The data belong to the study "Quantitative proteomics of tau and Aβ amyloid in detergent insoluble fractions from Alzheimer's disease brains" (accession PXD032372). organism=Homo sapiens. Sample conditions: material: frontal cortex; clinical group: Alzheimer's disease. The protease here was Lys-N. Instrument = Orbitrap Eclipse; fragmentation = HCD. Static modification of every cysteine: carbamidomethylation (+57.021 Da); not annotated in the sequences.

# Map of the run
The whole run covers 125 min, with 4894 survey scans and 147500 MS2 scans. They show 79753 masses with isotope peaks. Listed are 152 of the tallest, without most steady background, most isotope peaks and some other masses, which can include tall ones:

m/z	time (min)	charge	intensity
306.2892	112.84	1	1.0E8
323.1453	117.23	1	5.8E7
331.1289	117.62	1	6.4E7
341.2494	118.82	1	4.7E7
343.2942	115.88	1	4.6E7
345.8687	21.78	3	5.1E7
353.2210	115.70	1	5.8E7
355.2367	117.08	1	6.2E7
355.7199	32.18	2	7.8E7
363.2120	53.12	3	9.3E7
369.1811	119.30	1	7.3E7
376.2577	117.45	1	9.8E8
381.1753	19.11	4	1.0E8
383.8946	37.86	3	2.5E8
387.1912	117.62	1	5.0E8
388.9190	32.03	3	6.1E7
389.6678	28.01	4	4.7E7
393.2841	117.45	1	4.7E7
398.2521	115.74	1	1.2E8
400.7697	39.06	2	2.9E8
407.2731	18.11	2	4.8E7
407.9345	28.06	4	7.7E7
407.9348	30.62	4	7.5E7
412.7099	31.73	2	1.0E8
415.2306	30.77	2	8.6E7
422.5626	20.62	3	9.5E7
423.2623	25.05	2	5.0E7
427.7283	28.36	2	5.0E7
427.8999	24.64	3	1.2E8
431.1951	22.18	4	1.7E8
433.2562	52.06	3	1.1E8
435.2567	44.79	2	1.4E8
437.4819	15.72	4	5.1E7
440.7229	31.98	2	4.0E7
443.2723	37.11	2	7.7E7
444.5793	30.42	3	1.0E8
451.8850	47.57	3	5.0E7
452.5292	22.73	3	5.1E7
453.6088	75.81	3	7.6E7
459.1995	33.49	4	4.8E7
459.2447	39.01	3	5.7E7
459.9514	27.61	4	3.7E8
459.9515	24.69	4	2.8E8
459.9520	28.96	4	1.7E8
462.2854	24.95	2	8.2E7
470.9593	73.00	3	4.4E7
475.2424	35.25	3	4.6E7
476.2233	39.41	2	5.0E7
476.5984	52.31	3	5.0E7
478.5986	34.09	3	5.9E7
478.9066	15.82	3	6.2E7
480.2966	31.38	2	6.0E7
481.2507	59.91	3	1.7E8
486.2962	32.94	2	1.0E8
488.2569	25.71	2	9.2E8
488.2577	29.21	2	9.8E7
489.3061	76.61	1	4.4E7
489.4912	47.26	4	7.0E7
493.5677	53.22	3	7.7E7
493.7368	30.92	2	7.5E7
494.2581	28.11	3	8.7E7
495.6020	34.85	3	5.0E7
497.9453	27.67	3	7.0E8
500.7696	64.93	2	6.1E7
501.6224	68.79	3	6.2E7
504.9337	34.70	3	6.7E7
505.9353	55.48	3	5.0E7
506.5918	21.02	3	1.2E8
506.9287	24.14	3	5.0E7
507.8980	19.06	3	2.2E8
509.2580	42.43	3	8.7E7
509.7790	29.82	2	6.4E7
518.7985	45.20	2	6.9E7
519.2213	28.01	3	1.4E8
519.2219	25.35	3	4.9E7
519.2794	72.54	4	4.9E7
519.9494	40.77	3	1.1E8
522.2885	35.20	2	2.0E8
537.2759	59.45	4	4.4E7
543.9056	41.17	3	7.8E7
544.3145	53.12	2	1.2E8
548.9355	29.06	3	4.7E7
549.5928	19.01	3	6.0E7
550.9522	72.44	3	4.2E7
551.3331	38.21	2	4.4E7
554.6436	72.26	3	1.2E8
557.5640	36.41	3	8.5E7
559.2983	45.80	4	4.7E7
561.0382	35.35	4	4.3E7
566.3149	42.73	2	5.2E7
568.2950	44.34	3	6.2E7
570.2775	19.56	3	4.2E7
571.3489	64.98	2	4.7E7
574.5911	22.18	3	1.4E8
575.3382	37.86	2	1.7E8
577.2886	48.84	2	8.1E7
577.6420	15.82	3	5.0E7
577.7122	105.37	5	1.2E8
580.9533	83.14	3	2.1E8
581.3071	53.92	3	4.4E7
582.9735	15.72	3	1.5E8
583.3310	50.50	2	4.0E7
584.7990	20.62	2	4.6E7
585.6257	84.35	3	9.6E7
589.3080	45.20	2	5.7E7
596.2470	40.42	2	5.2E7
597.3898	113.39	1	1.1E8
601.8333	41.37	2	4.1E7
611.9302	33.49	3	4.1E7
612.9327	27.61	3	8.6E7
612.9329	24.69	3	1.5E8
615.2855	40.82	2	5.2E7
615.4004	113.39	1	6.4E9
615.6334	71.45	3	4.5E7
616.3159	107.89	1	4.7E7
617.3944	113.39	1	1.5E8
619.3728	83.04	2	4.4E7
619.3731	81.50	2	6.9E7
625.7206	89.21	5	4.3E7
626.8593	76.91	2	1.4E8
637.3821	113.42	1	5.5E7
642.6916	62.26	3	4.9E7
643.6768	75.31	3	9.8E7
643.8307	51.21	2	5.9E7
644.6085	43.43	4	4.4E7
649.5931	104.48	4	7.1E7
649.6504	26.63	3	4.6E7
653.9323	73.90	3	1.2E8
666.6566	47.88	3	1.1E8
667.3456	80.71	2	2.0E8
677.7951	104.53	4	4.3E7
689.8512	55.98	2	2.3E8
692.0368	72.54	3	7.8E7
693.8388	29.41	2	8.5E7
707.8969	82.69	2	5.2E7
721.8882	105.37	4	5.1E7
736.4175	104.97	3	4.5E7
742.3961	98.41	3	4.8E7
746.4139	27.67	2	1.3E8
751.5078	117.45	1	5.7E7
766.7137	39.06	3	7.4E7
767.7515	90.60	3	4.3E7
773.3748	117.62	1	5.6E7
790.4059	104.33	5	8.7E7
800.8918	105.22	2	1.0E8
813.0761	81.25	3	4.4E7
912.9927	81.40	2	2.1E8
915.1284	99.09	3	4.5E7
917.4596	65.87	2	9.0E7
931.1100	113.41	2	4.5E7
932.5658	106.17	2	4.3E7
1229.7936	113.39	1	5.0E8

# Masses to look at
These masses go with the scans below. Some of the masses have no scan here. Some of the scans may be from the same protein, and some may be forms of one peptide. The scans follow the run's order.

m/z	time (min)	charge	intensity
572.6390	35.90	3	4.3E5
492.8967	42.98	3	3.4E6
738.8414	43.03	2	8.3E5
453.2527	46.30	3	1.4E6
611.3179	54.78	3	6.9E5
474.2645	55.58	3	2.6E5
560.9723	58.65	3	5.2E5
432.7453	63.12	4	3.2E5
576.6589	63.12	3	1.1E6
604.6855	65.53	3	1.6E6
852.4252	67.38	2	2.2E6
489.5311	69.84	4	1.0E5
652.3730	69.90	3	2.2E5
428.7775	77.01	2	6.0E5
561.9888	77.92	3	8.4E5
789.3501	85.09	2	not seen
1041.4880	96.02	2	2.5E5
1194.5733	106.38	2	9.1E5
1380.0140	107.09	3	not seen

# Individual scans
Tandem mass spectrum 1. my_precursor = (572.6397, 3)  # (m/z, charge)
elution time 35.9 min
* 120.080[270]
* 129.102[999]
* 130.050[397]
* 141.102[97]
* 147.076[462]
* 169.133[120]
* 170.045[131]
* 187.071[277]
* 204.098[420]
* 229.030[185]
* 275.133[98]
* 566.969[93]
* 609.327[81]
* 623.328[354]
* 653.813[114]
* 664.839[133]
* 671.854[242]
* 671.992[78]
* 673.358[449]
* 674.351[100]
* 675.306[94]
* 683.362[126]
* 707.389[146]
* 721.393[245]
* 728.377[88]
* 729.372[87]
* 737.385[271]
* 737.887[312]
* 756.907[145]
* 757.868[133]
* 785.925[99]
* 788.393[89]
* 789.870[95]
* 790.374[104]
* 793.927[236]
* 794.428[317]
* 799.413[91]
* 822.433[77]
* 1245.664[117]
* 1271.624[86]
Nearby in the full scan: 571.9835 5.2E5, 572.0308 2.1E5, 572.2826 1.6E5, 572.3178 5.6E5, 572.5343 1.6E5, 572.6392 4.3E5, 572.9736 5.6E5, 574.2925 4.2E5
Peak identities: 120.080: F immonium | 130.050: y1-NH3 | 147.076: y1 | 187.071: y2-NH3 | 204.098: y2 | 275.133: y3 | 566.969: precursor-NH3³⁺ | 623.328: b11²⁺ | 664.839: y13-NH3²⁺ | 671.854: b12²⁺ | 673.358: y13²⁺ | 721.393: b13²⁺ | 756.907: b14²⁺ | 1245.664: b11
Possible peptides:
1. KIEAEKGRDAFPVAGQ: 90%
From: UV excision repair protein RAD23 homolog A (RAD23A, P54725)

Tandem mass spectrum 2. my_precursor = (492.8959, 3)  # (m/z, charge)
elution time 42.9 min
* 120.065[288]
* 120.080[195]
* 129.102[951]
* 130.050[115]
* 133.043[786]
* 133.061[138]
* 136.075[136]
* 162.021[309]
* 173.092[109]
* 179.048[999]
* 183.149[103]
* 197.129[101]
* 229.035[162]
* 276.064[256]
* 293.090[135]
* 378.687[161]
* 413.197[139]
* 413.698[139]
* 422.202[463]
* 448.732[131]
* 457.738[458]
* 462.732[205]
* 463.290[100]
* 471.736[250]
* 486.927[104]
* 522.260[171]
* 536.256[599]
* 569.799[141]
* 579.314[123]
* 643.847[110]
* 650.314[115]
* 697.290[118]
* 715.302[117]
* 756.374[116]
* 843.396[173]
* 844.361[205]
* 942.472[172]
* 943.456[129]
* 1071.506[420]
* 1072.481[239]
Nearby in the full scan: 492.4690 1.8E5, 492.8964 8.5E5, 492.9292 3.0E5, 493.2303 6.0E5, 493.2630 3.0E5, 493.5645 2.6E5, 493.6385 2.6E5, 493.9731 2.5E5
Peak identities: 120.080: F immonium | 133.043: C(cam) immonium | 179.048: y1 | 276.064: y2-NH3 | 293.090: y2 | 378.687: b6²⁺ | 413.197: b7-H2O²⁺ | 413.698: b7-H2O²⁺ 13C | 422.202: b7²⁺ | 462.732: b8-H2O²⁺ | 471.736: b8²⁺ | 536.256: b9²⁺ | 843.396: b7 | 942.472: b8 | 1071.506: b9
Possible peptides:
1. KVFEHDSVELNC: 99%
From: S-formylglutathione hydrolase (ESD, P10768)

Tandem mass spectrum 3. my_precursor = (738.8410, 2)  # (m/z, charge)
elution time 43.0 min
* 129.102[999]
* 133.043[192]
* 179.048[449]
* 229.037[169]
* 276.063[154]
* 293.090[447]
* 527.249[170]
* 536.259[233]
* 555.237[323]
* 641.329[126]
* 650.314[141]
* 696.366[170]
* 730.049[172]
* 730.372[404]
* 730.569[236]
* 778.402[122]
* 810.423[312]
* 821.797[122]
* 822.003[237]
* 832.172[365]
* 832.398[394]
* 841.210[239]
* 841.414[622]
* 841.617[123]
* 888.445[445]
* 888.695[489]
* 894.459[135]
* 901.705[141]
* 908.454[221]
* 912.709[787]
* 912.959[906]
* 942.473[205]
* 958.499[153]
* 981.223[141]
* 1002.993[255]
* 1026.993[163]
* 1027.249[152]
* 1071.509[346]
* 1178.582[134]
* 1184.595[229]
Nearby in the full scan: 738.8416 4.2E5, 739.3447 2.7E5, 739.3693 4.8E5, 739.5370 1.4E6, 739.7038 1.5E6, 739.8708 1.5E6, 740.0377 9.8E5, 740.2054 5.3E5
The same neutral mass as scan 2, at another charge and at about the same time. Recurring here: that scan's b8, b9, b9²⁺, y1 and y2.
Peak identities: 133.043: C(cam) immonium | 179.048: y1 | 276.063: y2-NH3 | 293.090: y2 | 527.249: b9-H2O²⁺ | 536.259: b9²⁺ | 641.329: b5 | 942.473: b8 | 1071.509: b9 | 1184.595: b10
Possible peptides:
1. KVFEHDSVELNC: 90%
From: S-formylglutathione hydrolase (ESD, P10768)

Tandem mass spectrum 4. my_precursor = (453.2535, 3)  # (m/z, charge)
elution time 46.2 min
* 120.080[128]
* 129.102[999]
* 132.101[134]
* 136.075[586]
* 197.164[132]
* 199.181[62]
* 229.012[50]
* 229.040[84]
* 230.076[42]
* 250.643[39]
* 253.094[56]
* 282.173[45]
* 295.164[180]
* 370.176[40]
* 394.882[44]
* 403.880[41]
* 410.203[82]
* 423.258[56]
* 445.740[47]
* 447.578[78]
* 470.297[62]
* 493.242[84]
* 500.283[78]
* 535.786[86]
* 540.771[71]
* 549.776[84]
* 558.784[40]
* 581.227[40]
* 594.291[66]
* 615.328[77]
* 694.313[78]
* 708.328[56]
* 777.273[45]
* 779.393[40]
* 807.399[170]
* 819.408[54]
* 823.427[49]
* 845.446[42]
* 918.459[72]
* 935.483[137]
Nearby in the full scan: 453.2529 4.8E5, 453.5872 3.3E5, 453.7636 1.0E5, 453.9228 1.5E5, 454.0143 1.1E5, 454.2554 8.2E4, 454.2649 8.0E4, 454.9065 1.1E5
Peak identities: 132.101: y1 | 136.075: Y immonium | 295.164: y2 | 410.203: b7-NH3²⁺ | 423.258: y3 | 447.578: precursor-NH3³⁺ | 470.297: b4 | 493.242: y8-H2O²⁺ | 549.776: y9-H2O²⁺ | 558.784: y9²⁺ | 615.328: y10²⁺ | 918.459: b8-NH3 | 935.483: b8
Possible peptides:
1. KLLDHDNVKYL: 99%
From: Ganglioside-induced differentiation-associated protein 1 (GDAP1, Q8TB36)

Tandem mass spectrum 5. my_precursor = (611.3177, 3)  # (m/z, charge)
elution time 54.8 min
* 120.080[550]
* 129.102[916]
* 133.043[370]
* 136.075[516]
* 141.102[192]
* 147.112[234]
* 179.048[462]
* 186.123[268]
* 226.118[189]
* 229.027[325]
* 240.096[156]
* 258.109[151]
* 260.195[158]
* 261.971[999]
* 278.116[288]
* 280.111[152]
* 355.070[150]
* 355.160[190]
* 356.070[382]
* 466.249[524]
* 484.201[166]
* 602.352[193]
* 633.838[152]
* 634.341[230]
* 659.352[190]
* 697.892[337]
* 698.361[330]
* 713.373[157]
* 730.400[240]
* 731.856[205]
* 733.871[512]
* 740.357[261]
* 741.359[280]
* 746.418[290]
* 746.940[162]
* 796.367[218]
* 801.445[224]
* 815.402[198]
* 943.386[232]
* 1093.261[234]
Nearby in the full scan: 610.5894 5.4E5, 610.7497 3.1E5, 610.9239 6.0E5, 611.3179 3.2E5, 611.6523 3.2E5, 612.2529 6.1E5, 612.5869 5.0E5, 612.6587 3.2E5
Peak identities: 129.102: b2²⁺ | 136.075: Y immonium | 633.838: b11²⁺ | 634.341: b11²⁺ 13C | 698.361: b12²⁺ | 733.871: b13²⁺ | 815.402: b14²⁺
Possible peptides:
1. KKLAEENPDLQEAYIA: 90%
From: Ganglioside-induced differentiation-associated protein 1 (GDAP1, Q8TB36)

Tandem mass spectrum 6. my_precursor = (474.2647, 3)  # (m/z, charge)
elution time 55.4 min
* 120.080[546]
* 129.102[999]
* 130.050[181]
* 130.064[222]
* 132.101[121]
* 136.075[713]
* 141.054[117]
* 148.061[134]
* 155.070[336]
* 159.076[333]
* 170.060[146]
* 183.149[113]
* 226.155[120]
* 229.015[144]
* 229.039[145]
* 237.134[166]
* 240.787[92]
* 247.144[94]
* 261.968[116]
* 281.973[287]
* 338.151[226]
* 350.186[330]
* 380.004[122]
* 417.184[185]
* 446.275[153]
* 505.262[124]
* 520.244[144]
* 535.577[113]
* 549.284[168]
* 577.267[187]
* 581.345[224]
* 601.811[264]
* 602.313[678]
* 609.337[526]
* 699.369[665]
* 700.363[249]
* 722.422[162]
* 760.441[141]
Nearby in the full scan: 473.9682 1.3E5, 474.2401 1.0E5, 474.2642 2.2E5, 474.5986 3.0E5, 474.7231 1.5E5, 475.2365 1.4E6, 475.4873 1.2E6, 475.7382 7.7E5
Peak identities: 120.080: F immonium | 136.075: Y immonium | 159.076: y2-H2O | 226.155: PK internal | 350.186: y7²⁺ | 446.275: b4 | 505.262: y5 | 581.345: a5 | 602.313: y6 | 609.337: b5 | 699.369: y7 | 722.422: b6
Possible peptides:
1. KFAVYLPPKAETG: 90%
From: S-formylglutathione hydrolase (ESD, P10768)

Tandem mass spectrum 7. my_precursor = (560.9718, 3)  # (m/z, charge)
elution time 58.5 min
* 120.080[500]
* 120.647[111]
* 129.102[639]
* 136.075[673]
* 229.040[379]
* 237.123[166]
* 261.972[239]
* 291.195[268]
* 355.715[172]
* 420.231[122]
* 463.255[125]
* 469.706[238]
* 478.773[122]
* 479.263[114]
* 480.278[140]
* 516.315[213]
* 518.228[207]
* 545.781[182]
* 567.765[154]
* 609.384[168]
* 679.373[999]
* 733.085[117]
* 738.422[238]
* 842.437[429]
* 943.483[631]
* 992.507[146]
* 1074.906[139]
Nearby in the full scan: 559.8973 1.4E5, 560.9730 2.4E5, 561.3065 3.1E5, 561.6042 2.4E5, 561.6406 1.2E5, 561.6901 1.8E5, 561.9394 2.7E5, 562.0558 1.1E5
Peak identities: 136.075: Y immonium | 516.315: y4 | 609.384: b5 | 679.373: y5 | 738.422: b6 | 842.437: y6 | 943.483: y7
Possible peptides:
1. KRPNLETYYERVL: 90%
From: Ganglioside-induced differentiation-associated protein 1 (GDAP1, Q8TB36)

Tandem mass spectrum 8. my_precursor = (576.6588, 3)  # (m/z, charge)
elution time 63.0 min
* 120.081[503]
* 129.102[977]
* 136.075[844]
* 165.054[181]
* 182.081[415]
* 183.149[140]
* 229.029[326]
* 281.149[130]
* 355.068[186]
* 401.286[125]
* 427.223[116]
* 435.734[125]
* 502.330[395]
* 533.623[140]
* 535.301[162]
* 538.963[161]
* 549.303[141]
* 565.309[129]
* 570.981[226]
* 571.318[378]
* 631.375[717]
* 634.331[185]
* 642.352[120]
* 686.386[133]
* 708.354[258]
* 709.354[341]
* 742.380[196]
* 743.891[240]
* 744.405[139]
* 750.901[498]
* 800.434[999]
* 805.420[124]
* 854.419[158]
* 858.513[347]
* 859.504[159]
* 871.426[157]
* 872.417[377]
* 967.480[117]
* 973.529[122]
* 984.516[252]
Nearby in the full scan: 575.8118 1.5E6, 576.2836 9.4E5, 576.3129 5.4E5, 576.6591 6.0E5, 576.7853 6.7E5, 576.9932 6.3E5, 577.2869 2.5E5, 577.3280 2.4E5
Peak identities: 401.286: y3 | 427.223: b7-NH3²⁺ | 435.734: b7²⁺ | 502.330: y4 | 535.301: y10-NH3²⁺ | 549.303: b10²⁺ | 570.981: precursor-NH3³⁺ | 571.318: precursor-NH3³⁺ 13C | 631.375: y5 | 642.352: b5 | 686.386: y12²⁺ | 742.380: y13-NH3²⁺ | 750.901: y13²⁺ | 800.434: y14²⁺ | 858.513: y8 | 967.480: b9-NH3 | 973.529: y9 | 984.516: b9
Possible peptides:
1. KVEREIDGGLETLRL: 99%
From: Electron transfer flavoprotein subunit beta (ETFB, P38117)

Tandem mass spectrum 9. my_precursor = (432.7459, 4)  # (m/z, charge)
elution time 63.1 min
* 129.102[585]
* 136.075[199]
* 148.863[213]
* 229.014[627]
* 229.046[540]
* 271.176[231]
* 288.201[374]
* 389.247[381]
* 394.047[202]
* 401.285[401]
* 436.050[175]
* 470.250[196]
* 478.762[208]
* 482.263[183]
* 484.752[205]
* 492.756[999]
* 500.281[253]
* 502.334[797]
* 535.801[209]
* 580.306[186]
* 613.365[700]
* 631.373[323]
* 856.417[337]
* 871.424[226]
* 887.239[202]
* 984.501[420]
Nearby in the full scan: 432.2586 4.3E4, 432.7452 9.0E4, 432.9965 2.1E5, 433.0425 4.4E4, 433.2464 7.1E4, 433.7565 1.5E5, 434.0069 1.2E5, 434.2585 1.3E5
Same neutral mass as scan 8, at another charge and at about the same time. Recurring here: scan 8's b9, y3, y4 and y5.
Peak identities: 271.176: y2-NH3 | 288.201: y2 | 401.285: y3 | 492.756: b9²⁺ | 500.281: ETLR internal | 502.334: y4 | 613.365: y5-H2O | 631.373: y5 | 984.501: b9
Possible peptides:
1. KVEREIDGGLETLRL: 90%
From: Electron transfer flavoprotein subunit beta (ETFB, P38117)

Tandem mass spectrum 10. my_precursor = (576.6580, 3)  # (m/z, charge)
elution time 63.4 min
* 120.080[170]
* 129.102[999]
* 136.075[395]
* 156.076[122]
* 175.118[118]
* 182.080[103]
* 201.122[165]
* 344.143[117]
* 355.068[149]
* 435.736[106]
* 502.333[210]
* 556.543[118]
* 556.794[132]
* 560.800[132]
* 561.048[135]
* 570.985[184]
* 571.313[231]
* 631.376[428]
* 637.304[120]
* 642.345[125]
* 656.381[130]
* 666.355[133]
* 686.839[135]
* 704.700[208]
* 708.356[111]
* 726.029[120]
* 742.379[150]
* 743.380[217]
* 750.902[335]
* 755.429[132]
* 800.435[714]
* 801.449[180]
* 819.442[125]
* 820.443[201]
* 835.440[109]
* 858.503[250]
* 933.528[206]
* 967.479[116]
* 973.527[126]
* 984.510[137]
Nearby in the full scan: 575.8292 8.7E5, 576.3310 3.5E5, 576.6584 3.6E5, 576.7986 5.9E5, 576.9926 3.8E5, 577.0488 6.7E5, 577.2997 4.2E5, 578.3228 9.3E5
Same neutral mass as scan 9, in a different charge state and at about the same time. Shared peaks include scan 9's b9, y4 and y5.
Peak identities: 435.736: b7²⁺ | 502.333: y4 | 570.985: precursor-NH3³⁺ | 631.376: y5 | 750.902: y13²⁺ | 800.435: y14²⁺ | 858.503: y8 | 967.479: b9-NH3 | 973.527: y9 | 984.510: b9
Possible peptides:
1. KVEREIDGGLETLRL: 99%
From: Electron transfer flavoprotein subunit beta (ETFB, P38117)

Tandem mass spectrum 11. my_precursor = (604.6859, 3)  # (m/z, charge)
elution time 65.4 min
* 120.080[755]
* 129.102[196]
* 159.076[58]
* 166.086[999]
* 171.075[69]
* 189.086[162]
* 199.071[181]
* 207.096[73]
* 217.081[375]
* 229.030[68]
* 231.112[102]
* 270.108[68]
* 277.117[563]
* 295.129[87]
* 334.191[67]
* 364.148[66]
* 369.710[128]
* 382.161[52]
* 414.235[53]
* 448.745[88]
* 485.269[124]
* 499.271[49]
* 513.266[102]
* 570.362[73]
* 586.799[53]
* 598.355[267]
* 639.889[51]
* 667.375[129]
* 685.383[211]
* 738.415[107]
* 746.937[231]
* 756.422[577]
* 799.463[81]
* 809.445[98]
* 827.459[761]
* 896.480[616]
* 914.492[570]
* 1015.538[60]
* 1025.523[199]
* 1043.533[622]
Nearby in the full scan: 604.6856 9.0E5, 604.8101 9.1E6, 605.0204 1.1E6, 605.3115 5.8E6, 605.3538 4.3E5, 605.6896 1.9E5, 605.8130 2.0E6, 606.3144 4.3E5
Peak identities: 129.102: b2²⁺ | 189.086: y2-H2O | 207.096: y2 | 639.889: b12²⁺ | 738.415: b14-NH3²⁺ | 746.937: b14²⁺
Possible peptides:
1. KKIEVIKPGDLGVDLTS: 90%
From: Electron transfer flavoprotein subunit beta (ETFB, P38117)
Likely also present: KGLGEISAASEF, charge 2, m/z 604.81; its peaks: 166.086: y1 | 295.129: y2 | 382.161: y3 | 485.269: b5 | 598.355: b6 | 685.383: b7 | 756.422: b8 | 827.459: b9 | 914.492: b10 | 1043.533: b11

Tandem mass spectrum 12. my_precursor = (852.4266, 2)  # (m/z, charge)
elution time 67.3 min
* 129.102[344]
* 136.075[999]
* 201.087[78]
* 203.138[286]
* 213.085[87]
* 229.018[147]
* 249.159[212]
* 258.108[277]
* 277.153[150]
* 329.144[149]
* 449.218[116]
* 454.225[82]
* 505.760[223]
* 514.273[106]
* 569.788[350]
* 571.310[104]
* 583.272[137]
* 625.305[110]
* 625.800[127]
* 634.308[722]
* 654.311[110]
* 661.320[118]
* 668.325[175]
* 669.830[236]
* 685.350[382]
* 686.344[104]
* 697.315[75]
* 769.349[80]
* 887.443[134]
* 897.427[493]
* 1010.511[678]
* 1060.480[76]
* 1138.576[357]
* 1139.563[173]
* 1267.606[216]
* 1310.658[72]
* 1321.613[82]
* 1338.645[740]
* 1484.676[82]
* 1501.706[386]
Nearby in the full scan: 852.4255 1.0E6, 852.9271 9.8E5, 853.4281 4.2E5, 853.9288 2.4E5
Compared with scan 5, this peptide measures about 128.09 Da lighter. Moved by the same mass, divided by the ion's charge: that scan's b11²⁺ to 569.788 (b10²⁺ here), b12²⁺ to 634.308 (b11²⁺ here), b13²⁺ to 669.830 (b12²⁺ here).
Peak identities: 136.075: Y immonium | 201.087: AE internal | 203.138: y2 | 213.085: PD internal | 249.159: YI-CO internal | 258.108: QE internal | 277.153: YI internal | 329.144: QEA internal | 449.218: b8²⁺ | 454.225: PDLQ internal | 505.760: b9²⁺ | 569.788: b10²⁺ | 571.310: b5 | 583.272: PDLQE internal | 625.305: b11-H2O²⁺ | 625.800: b11-NH3²⁺ | 634.308: b11²⁺ | 654.311: PDLQEA internal | 661.320: b12-NH3²⁺ | 668.325: b6-NH3 | 669.830: b12²⁺ | 685.350: b6 | 897.427: b8 | 1010.511: b9 | 1138.576: b10 | 1267.606: b11 | 1310.658: a12 | 1321.613: b12-NH3 | 1338.645: b12 | 1484.676: b13-NH3 | 1501.706: b13
Possible peptides:
1. KLAEENPDLQEAYIA: 99%
From: Ganglioside-induced differentiation-associated protein 1 (GDAP1, Q8TB36)

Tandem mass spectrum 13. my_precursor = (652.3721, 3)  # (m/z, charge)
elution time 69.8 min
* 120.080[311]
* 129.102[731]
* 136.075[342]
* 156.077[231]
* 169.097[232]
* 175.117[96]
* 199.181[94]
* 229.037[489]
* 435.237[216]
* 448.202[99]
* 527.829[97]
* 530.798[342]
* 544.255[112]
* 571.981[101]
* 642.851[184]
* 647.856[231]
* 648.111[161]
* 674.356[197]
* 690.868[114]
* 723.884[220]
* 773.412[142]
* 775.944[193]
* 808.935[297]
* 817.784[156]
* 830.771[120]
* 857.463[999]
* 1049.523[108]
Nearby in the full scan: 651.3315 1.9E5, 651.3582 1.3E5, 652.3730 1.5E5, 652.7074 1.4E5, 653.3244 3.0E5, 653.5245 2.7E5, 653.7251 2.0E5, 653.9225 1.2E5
Peak identities: 136.075: Y immonium | 169.097: PA internal | 435.237: y3 | 530.798: y8²⁺ | 571.981: y15³⁺ | 674.356: y11²⁺ | 723.884: y12²⁺ | 773.412: y13²⁺ | 808.935: y14²⁺ | 857.463: y15²⁺
Possible peptides:
1. KLPAVVTADLRLNEPRY: 90%
From: Electron transfer flavoprotein subunit beta (ETFB, P38117)

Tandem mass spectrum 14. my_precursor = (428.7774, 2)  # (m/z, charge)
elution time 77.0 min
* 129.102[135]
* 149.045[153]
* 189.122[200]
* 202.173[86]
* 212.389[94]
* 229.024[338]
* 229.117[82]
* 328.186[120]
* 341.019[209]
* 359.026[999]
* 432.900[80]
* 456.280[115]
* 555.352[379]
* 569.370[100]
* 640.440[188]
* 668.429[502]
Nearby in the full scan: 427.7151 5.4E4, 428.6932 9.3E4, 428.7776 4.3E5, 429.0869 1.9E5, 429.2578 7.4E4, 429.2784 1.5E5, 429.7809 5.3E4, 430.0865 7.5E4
Peak identities: 189.122: y2 | 328.186: VDL internal | 456.280: b4 | 555.352: b5 | 640.440: a6 | 668.429: b6
Possible peptides:
1. KVDLVLLG: 90%
From: Electron transfer flavoprotein subunit beta (ETFB, P38117)

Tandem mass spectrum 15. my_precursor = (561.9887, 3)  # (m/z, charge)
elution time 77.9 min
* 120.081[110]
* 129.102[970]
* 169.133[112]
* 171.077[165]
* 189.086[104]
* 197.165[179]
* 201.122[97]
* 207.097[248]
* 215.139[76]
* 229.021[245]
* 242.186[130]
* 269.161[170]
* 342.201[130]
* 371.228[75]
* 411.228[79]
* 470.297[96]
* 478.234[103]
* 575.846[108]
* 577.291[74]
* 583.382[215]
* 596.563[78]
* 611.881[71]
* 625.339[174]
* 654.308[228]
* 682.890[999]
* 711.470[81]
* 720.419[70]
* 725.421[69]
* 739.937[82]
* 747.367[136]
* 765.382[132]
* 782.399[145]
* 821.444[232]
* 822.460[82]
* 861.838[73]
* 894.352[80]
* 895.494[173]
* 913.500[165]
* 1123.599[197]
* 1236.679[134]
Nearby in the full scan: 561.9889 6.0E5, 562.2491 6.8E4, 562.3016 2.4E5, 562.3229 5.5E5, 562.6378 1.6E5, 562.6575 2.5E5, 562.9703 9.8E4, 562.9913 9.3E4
Relative to scan 11, this peptide measures about 128.09 Da lighter. The peaks in common include that scan's y2. Shifted by that mass, divided by the ion's charge: scan 11's b12²⁺ to 575.846 (b11²⁺ here), b14²⁺ to 682.890 (b13²⁺ here).
Peak identities: 189.086: y2-H2O | 207.097: y2 | 242.186: b2 | 342.201: IEV internal | 371.228: b3 | 470.297: b4 | 575.846: b11²⁺ | 583.382: b5 | 682.890: b13²⁺ | 711.470: b6
Possible peptides:
1. KIEVIKPGDLGVDLTS: 99%
From: Electron transfer flavoprotein subunit beta (ETFB, P38117)

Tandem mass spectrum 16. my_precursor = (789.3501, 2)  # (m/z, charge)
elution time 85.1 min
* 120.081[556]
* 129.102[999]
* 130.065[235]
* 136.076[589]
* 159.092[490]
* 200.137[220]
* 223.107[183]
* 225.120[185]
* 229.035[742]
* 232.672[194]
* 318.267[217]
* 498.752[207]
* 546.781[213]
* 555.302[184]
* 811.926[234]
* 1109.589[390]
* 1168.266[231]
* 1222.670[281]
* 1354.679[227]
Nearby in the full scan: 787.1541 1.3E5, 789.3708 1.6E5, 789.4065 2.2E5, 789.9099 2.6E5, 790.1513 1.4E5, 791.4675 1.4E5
Peak identities: no assignments
Possible peptides: unassigned

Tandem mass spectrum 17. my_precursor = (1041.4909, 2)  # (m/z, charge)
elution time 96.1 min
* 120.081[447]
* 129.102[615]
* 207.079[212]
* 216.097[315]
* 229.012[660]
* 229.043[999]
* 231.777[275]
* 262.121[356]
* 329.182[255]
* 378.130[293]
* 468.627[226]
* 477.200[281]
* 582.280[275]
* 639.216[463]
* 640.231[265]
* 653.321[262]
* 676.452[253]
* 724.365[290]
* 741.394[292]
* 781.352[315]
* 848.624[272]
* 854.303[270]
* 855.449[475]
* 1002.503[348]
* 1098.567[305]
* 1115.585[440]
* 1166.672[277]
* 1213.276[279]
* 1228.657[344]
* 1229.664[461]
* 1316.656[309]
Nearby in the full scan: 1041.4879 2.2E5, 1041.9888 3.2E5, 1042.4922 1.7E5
Peak identities: 120.081: F immonium | 329.182: LSQ internal | 378.130: FDD internal | 582.280: b5-NH3 | 639.216: y5 | 653.321: b6-NH3 | 724.365: b7-NH3 | 741.394: b7 | 854.303: y7 | 855.449: b8 | 1002.503: b9 | 1098.567: b10-NH3 | 1115.585: b10 | 1228.657: b11 | 1229.664: b11 13C
Possible peptides:
1. KNENLAANFLLSQNFDDE: 90%
From: UV excision repair protein RAD23 homolog A (RAD23A, P54725)

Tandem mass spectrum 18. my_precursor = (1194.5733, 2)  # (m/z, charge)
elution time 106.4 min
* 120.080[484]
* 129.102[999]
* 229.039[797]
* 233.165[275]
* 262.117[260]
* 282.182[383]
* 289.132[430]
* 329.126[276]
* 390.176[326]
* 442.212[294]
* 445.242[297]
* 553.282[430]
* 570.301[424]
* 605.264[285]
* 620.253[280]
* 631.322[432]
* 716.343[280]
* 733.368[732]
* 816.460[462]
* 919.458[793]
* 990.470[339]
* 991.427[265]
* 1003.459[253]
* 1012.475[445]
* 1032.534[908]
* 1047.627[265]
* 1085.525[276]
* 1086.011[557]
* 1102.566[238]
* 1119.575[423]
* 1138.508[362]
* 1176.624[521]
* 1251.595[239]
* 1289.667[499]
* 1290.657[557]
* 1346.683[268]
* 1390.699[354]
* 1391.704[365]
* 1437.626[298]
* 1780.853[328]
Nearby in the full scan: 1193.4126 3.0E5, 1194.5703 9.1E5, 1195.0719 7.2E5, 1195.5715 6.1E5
Peak identities: 120.080: F immonium | 282.182: PAL internal | 289.132: b2 | 329.126: CPA internal | 390.176: QNF internal | 442.212: CPAL internal | 445.242: PALY internal | 553.282: b5-NH3 | 570.301: b5 | 631.322: PALYW internal | 716.343: b6-NH3 | 733.368: b6 | 919.458: b7 | 1003.459: b17-NH3²⁺ | 1032.534: b8 | 1085.525: b18²⁺ | 1119.575: b9 | 1289.667: b11 | 1390.699: b12 | 1391.704: b12 13C | 1780.853: b15
Possible peptides:
1. KCPALYWLSGLTCTEQNFIS: 99%
From: S-formylglutathione hydrolase (ESD, P10768)

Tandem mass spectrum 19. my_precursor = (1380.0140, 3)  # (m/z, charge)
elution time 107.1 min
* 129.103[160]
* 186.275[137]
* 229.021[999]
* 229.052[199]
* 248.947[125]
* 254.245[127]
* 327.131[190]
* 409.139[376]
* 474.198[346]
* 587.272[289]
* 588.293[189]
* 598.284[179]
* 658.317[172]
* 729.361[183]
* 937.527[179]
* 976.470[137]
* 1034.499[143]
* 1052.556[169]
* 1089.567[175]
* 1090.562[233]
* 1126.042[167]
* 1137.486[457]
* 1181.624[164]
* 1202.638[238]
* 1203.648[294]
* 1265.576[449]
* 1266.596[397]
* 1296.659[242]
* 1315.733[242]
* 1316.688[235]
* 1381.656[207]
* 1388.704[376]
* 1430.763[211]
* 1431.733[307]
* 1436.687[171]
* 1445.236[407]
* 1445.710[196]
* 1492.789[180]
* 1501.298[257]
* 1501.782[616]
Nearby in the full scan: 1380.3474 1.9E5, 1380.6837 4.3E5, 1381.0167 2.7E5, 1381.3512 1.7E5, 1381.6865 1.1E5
Peak identities: 327.131: PDN internal | 409.139: y3 | 474.198: PDNF internal | 598.284: PGSQLD internal | 658.317: PDNFIA internal | 976.470: b9 | 1089.567: b10 | 1090.562: b10 13C | 1137.486: y10 | 1202.638: b11 | 1203.648: b11 13C | 1315.733: b12 | 1430.763: b13 | 1492.789: b27-NH3²⁺ | 1501.298: b27²⁺
Possible peptides:
1. KSYPGSQLDILIDQGKDDQFLLDGQLLPDNFIAACTE: 60%
From: S-formylglutathione hydrolase (ESD, P10768), if the peptide is right

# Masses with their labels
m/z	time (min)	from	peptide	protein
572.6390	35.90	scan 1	KIEAEKGRDAFPVAGQ	RAD23A
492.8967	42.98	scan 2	KVFEHDSVELNC	ESD
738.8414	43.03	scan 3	KVFEHDSVELNC	ESD
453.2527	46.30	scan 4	KLLDHDNVKYL	GDAP1
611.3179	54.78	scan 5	KKLAEENPDLQEAYIA	GDAP1
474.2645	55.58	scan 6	KFAVYLPPKAETG	ESD
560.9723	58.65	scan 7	KRPNLETYYERVL	GDAP1
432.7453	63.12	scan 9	KVEREIDGGLETLRL	ETFB
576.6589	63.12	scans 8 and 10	KVEREIDGGLETLRL	ETFB
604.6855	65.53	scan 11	KKIEVIKPGDLGVDLTS	ETFB
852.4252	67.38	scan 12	KLAEENPDLQEAYIA	GDAP1
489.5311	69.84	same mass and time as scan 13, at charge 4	KLPAVVTADLRLNEPRY	ETFB
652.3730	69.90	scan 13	KLPAVVTADLRLNEPRY	ETFB
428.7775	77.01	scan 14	KVDLVLLG	ETFB
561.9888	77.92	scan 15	KIEVIKPGDLGVDLTS	ETFB
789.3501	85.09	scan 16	no label	-
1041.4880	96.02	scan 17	KNENLAANFLLSQNFDDE	RAD23A
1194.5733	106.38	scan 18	KCPALYWLSGLTCTEQNFIS	ESD
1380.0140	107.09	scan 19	KSYPGSQLDILIDQGKDDQFLLDGQLLPDNFIAACTE (uncertain)	ESD, if the peptide is right

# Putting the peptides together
- Scans 1 and 17: 2 peptides of UV excision repair protein RAD23 homolog A (RAD23A, P54725). These scans cover residues 31-46 and 346-363 of its 363 residues.
- Scans 2, 3, 6 and 18: 3 peptides of S-formylglutathione hydrolase (ESD, P10768). These scans cover residues 17-28 and 31-63 of its 282 residues. Scan 19 may belong here too.
- Scans 4, 5, 7 and 12: 4 peptides of Ganglioside-induced differentiation-associated protein 1 (GDAP1, Q8TB36). These scans cover residues 172-187, 195-205 and 272-284 of its 358 residues.
- Scans 8, 9, 10, 11, 13, 14 and 15: 5 peptides of Electron transfer flavoprotein subunit beta (ETFB, P38117). These scans cover residues 116-123, 161-192 and 204-220 of its 255 residues.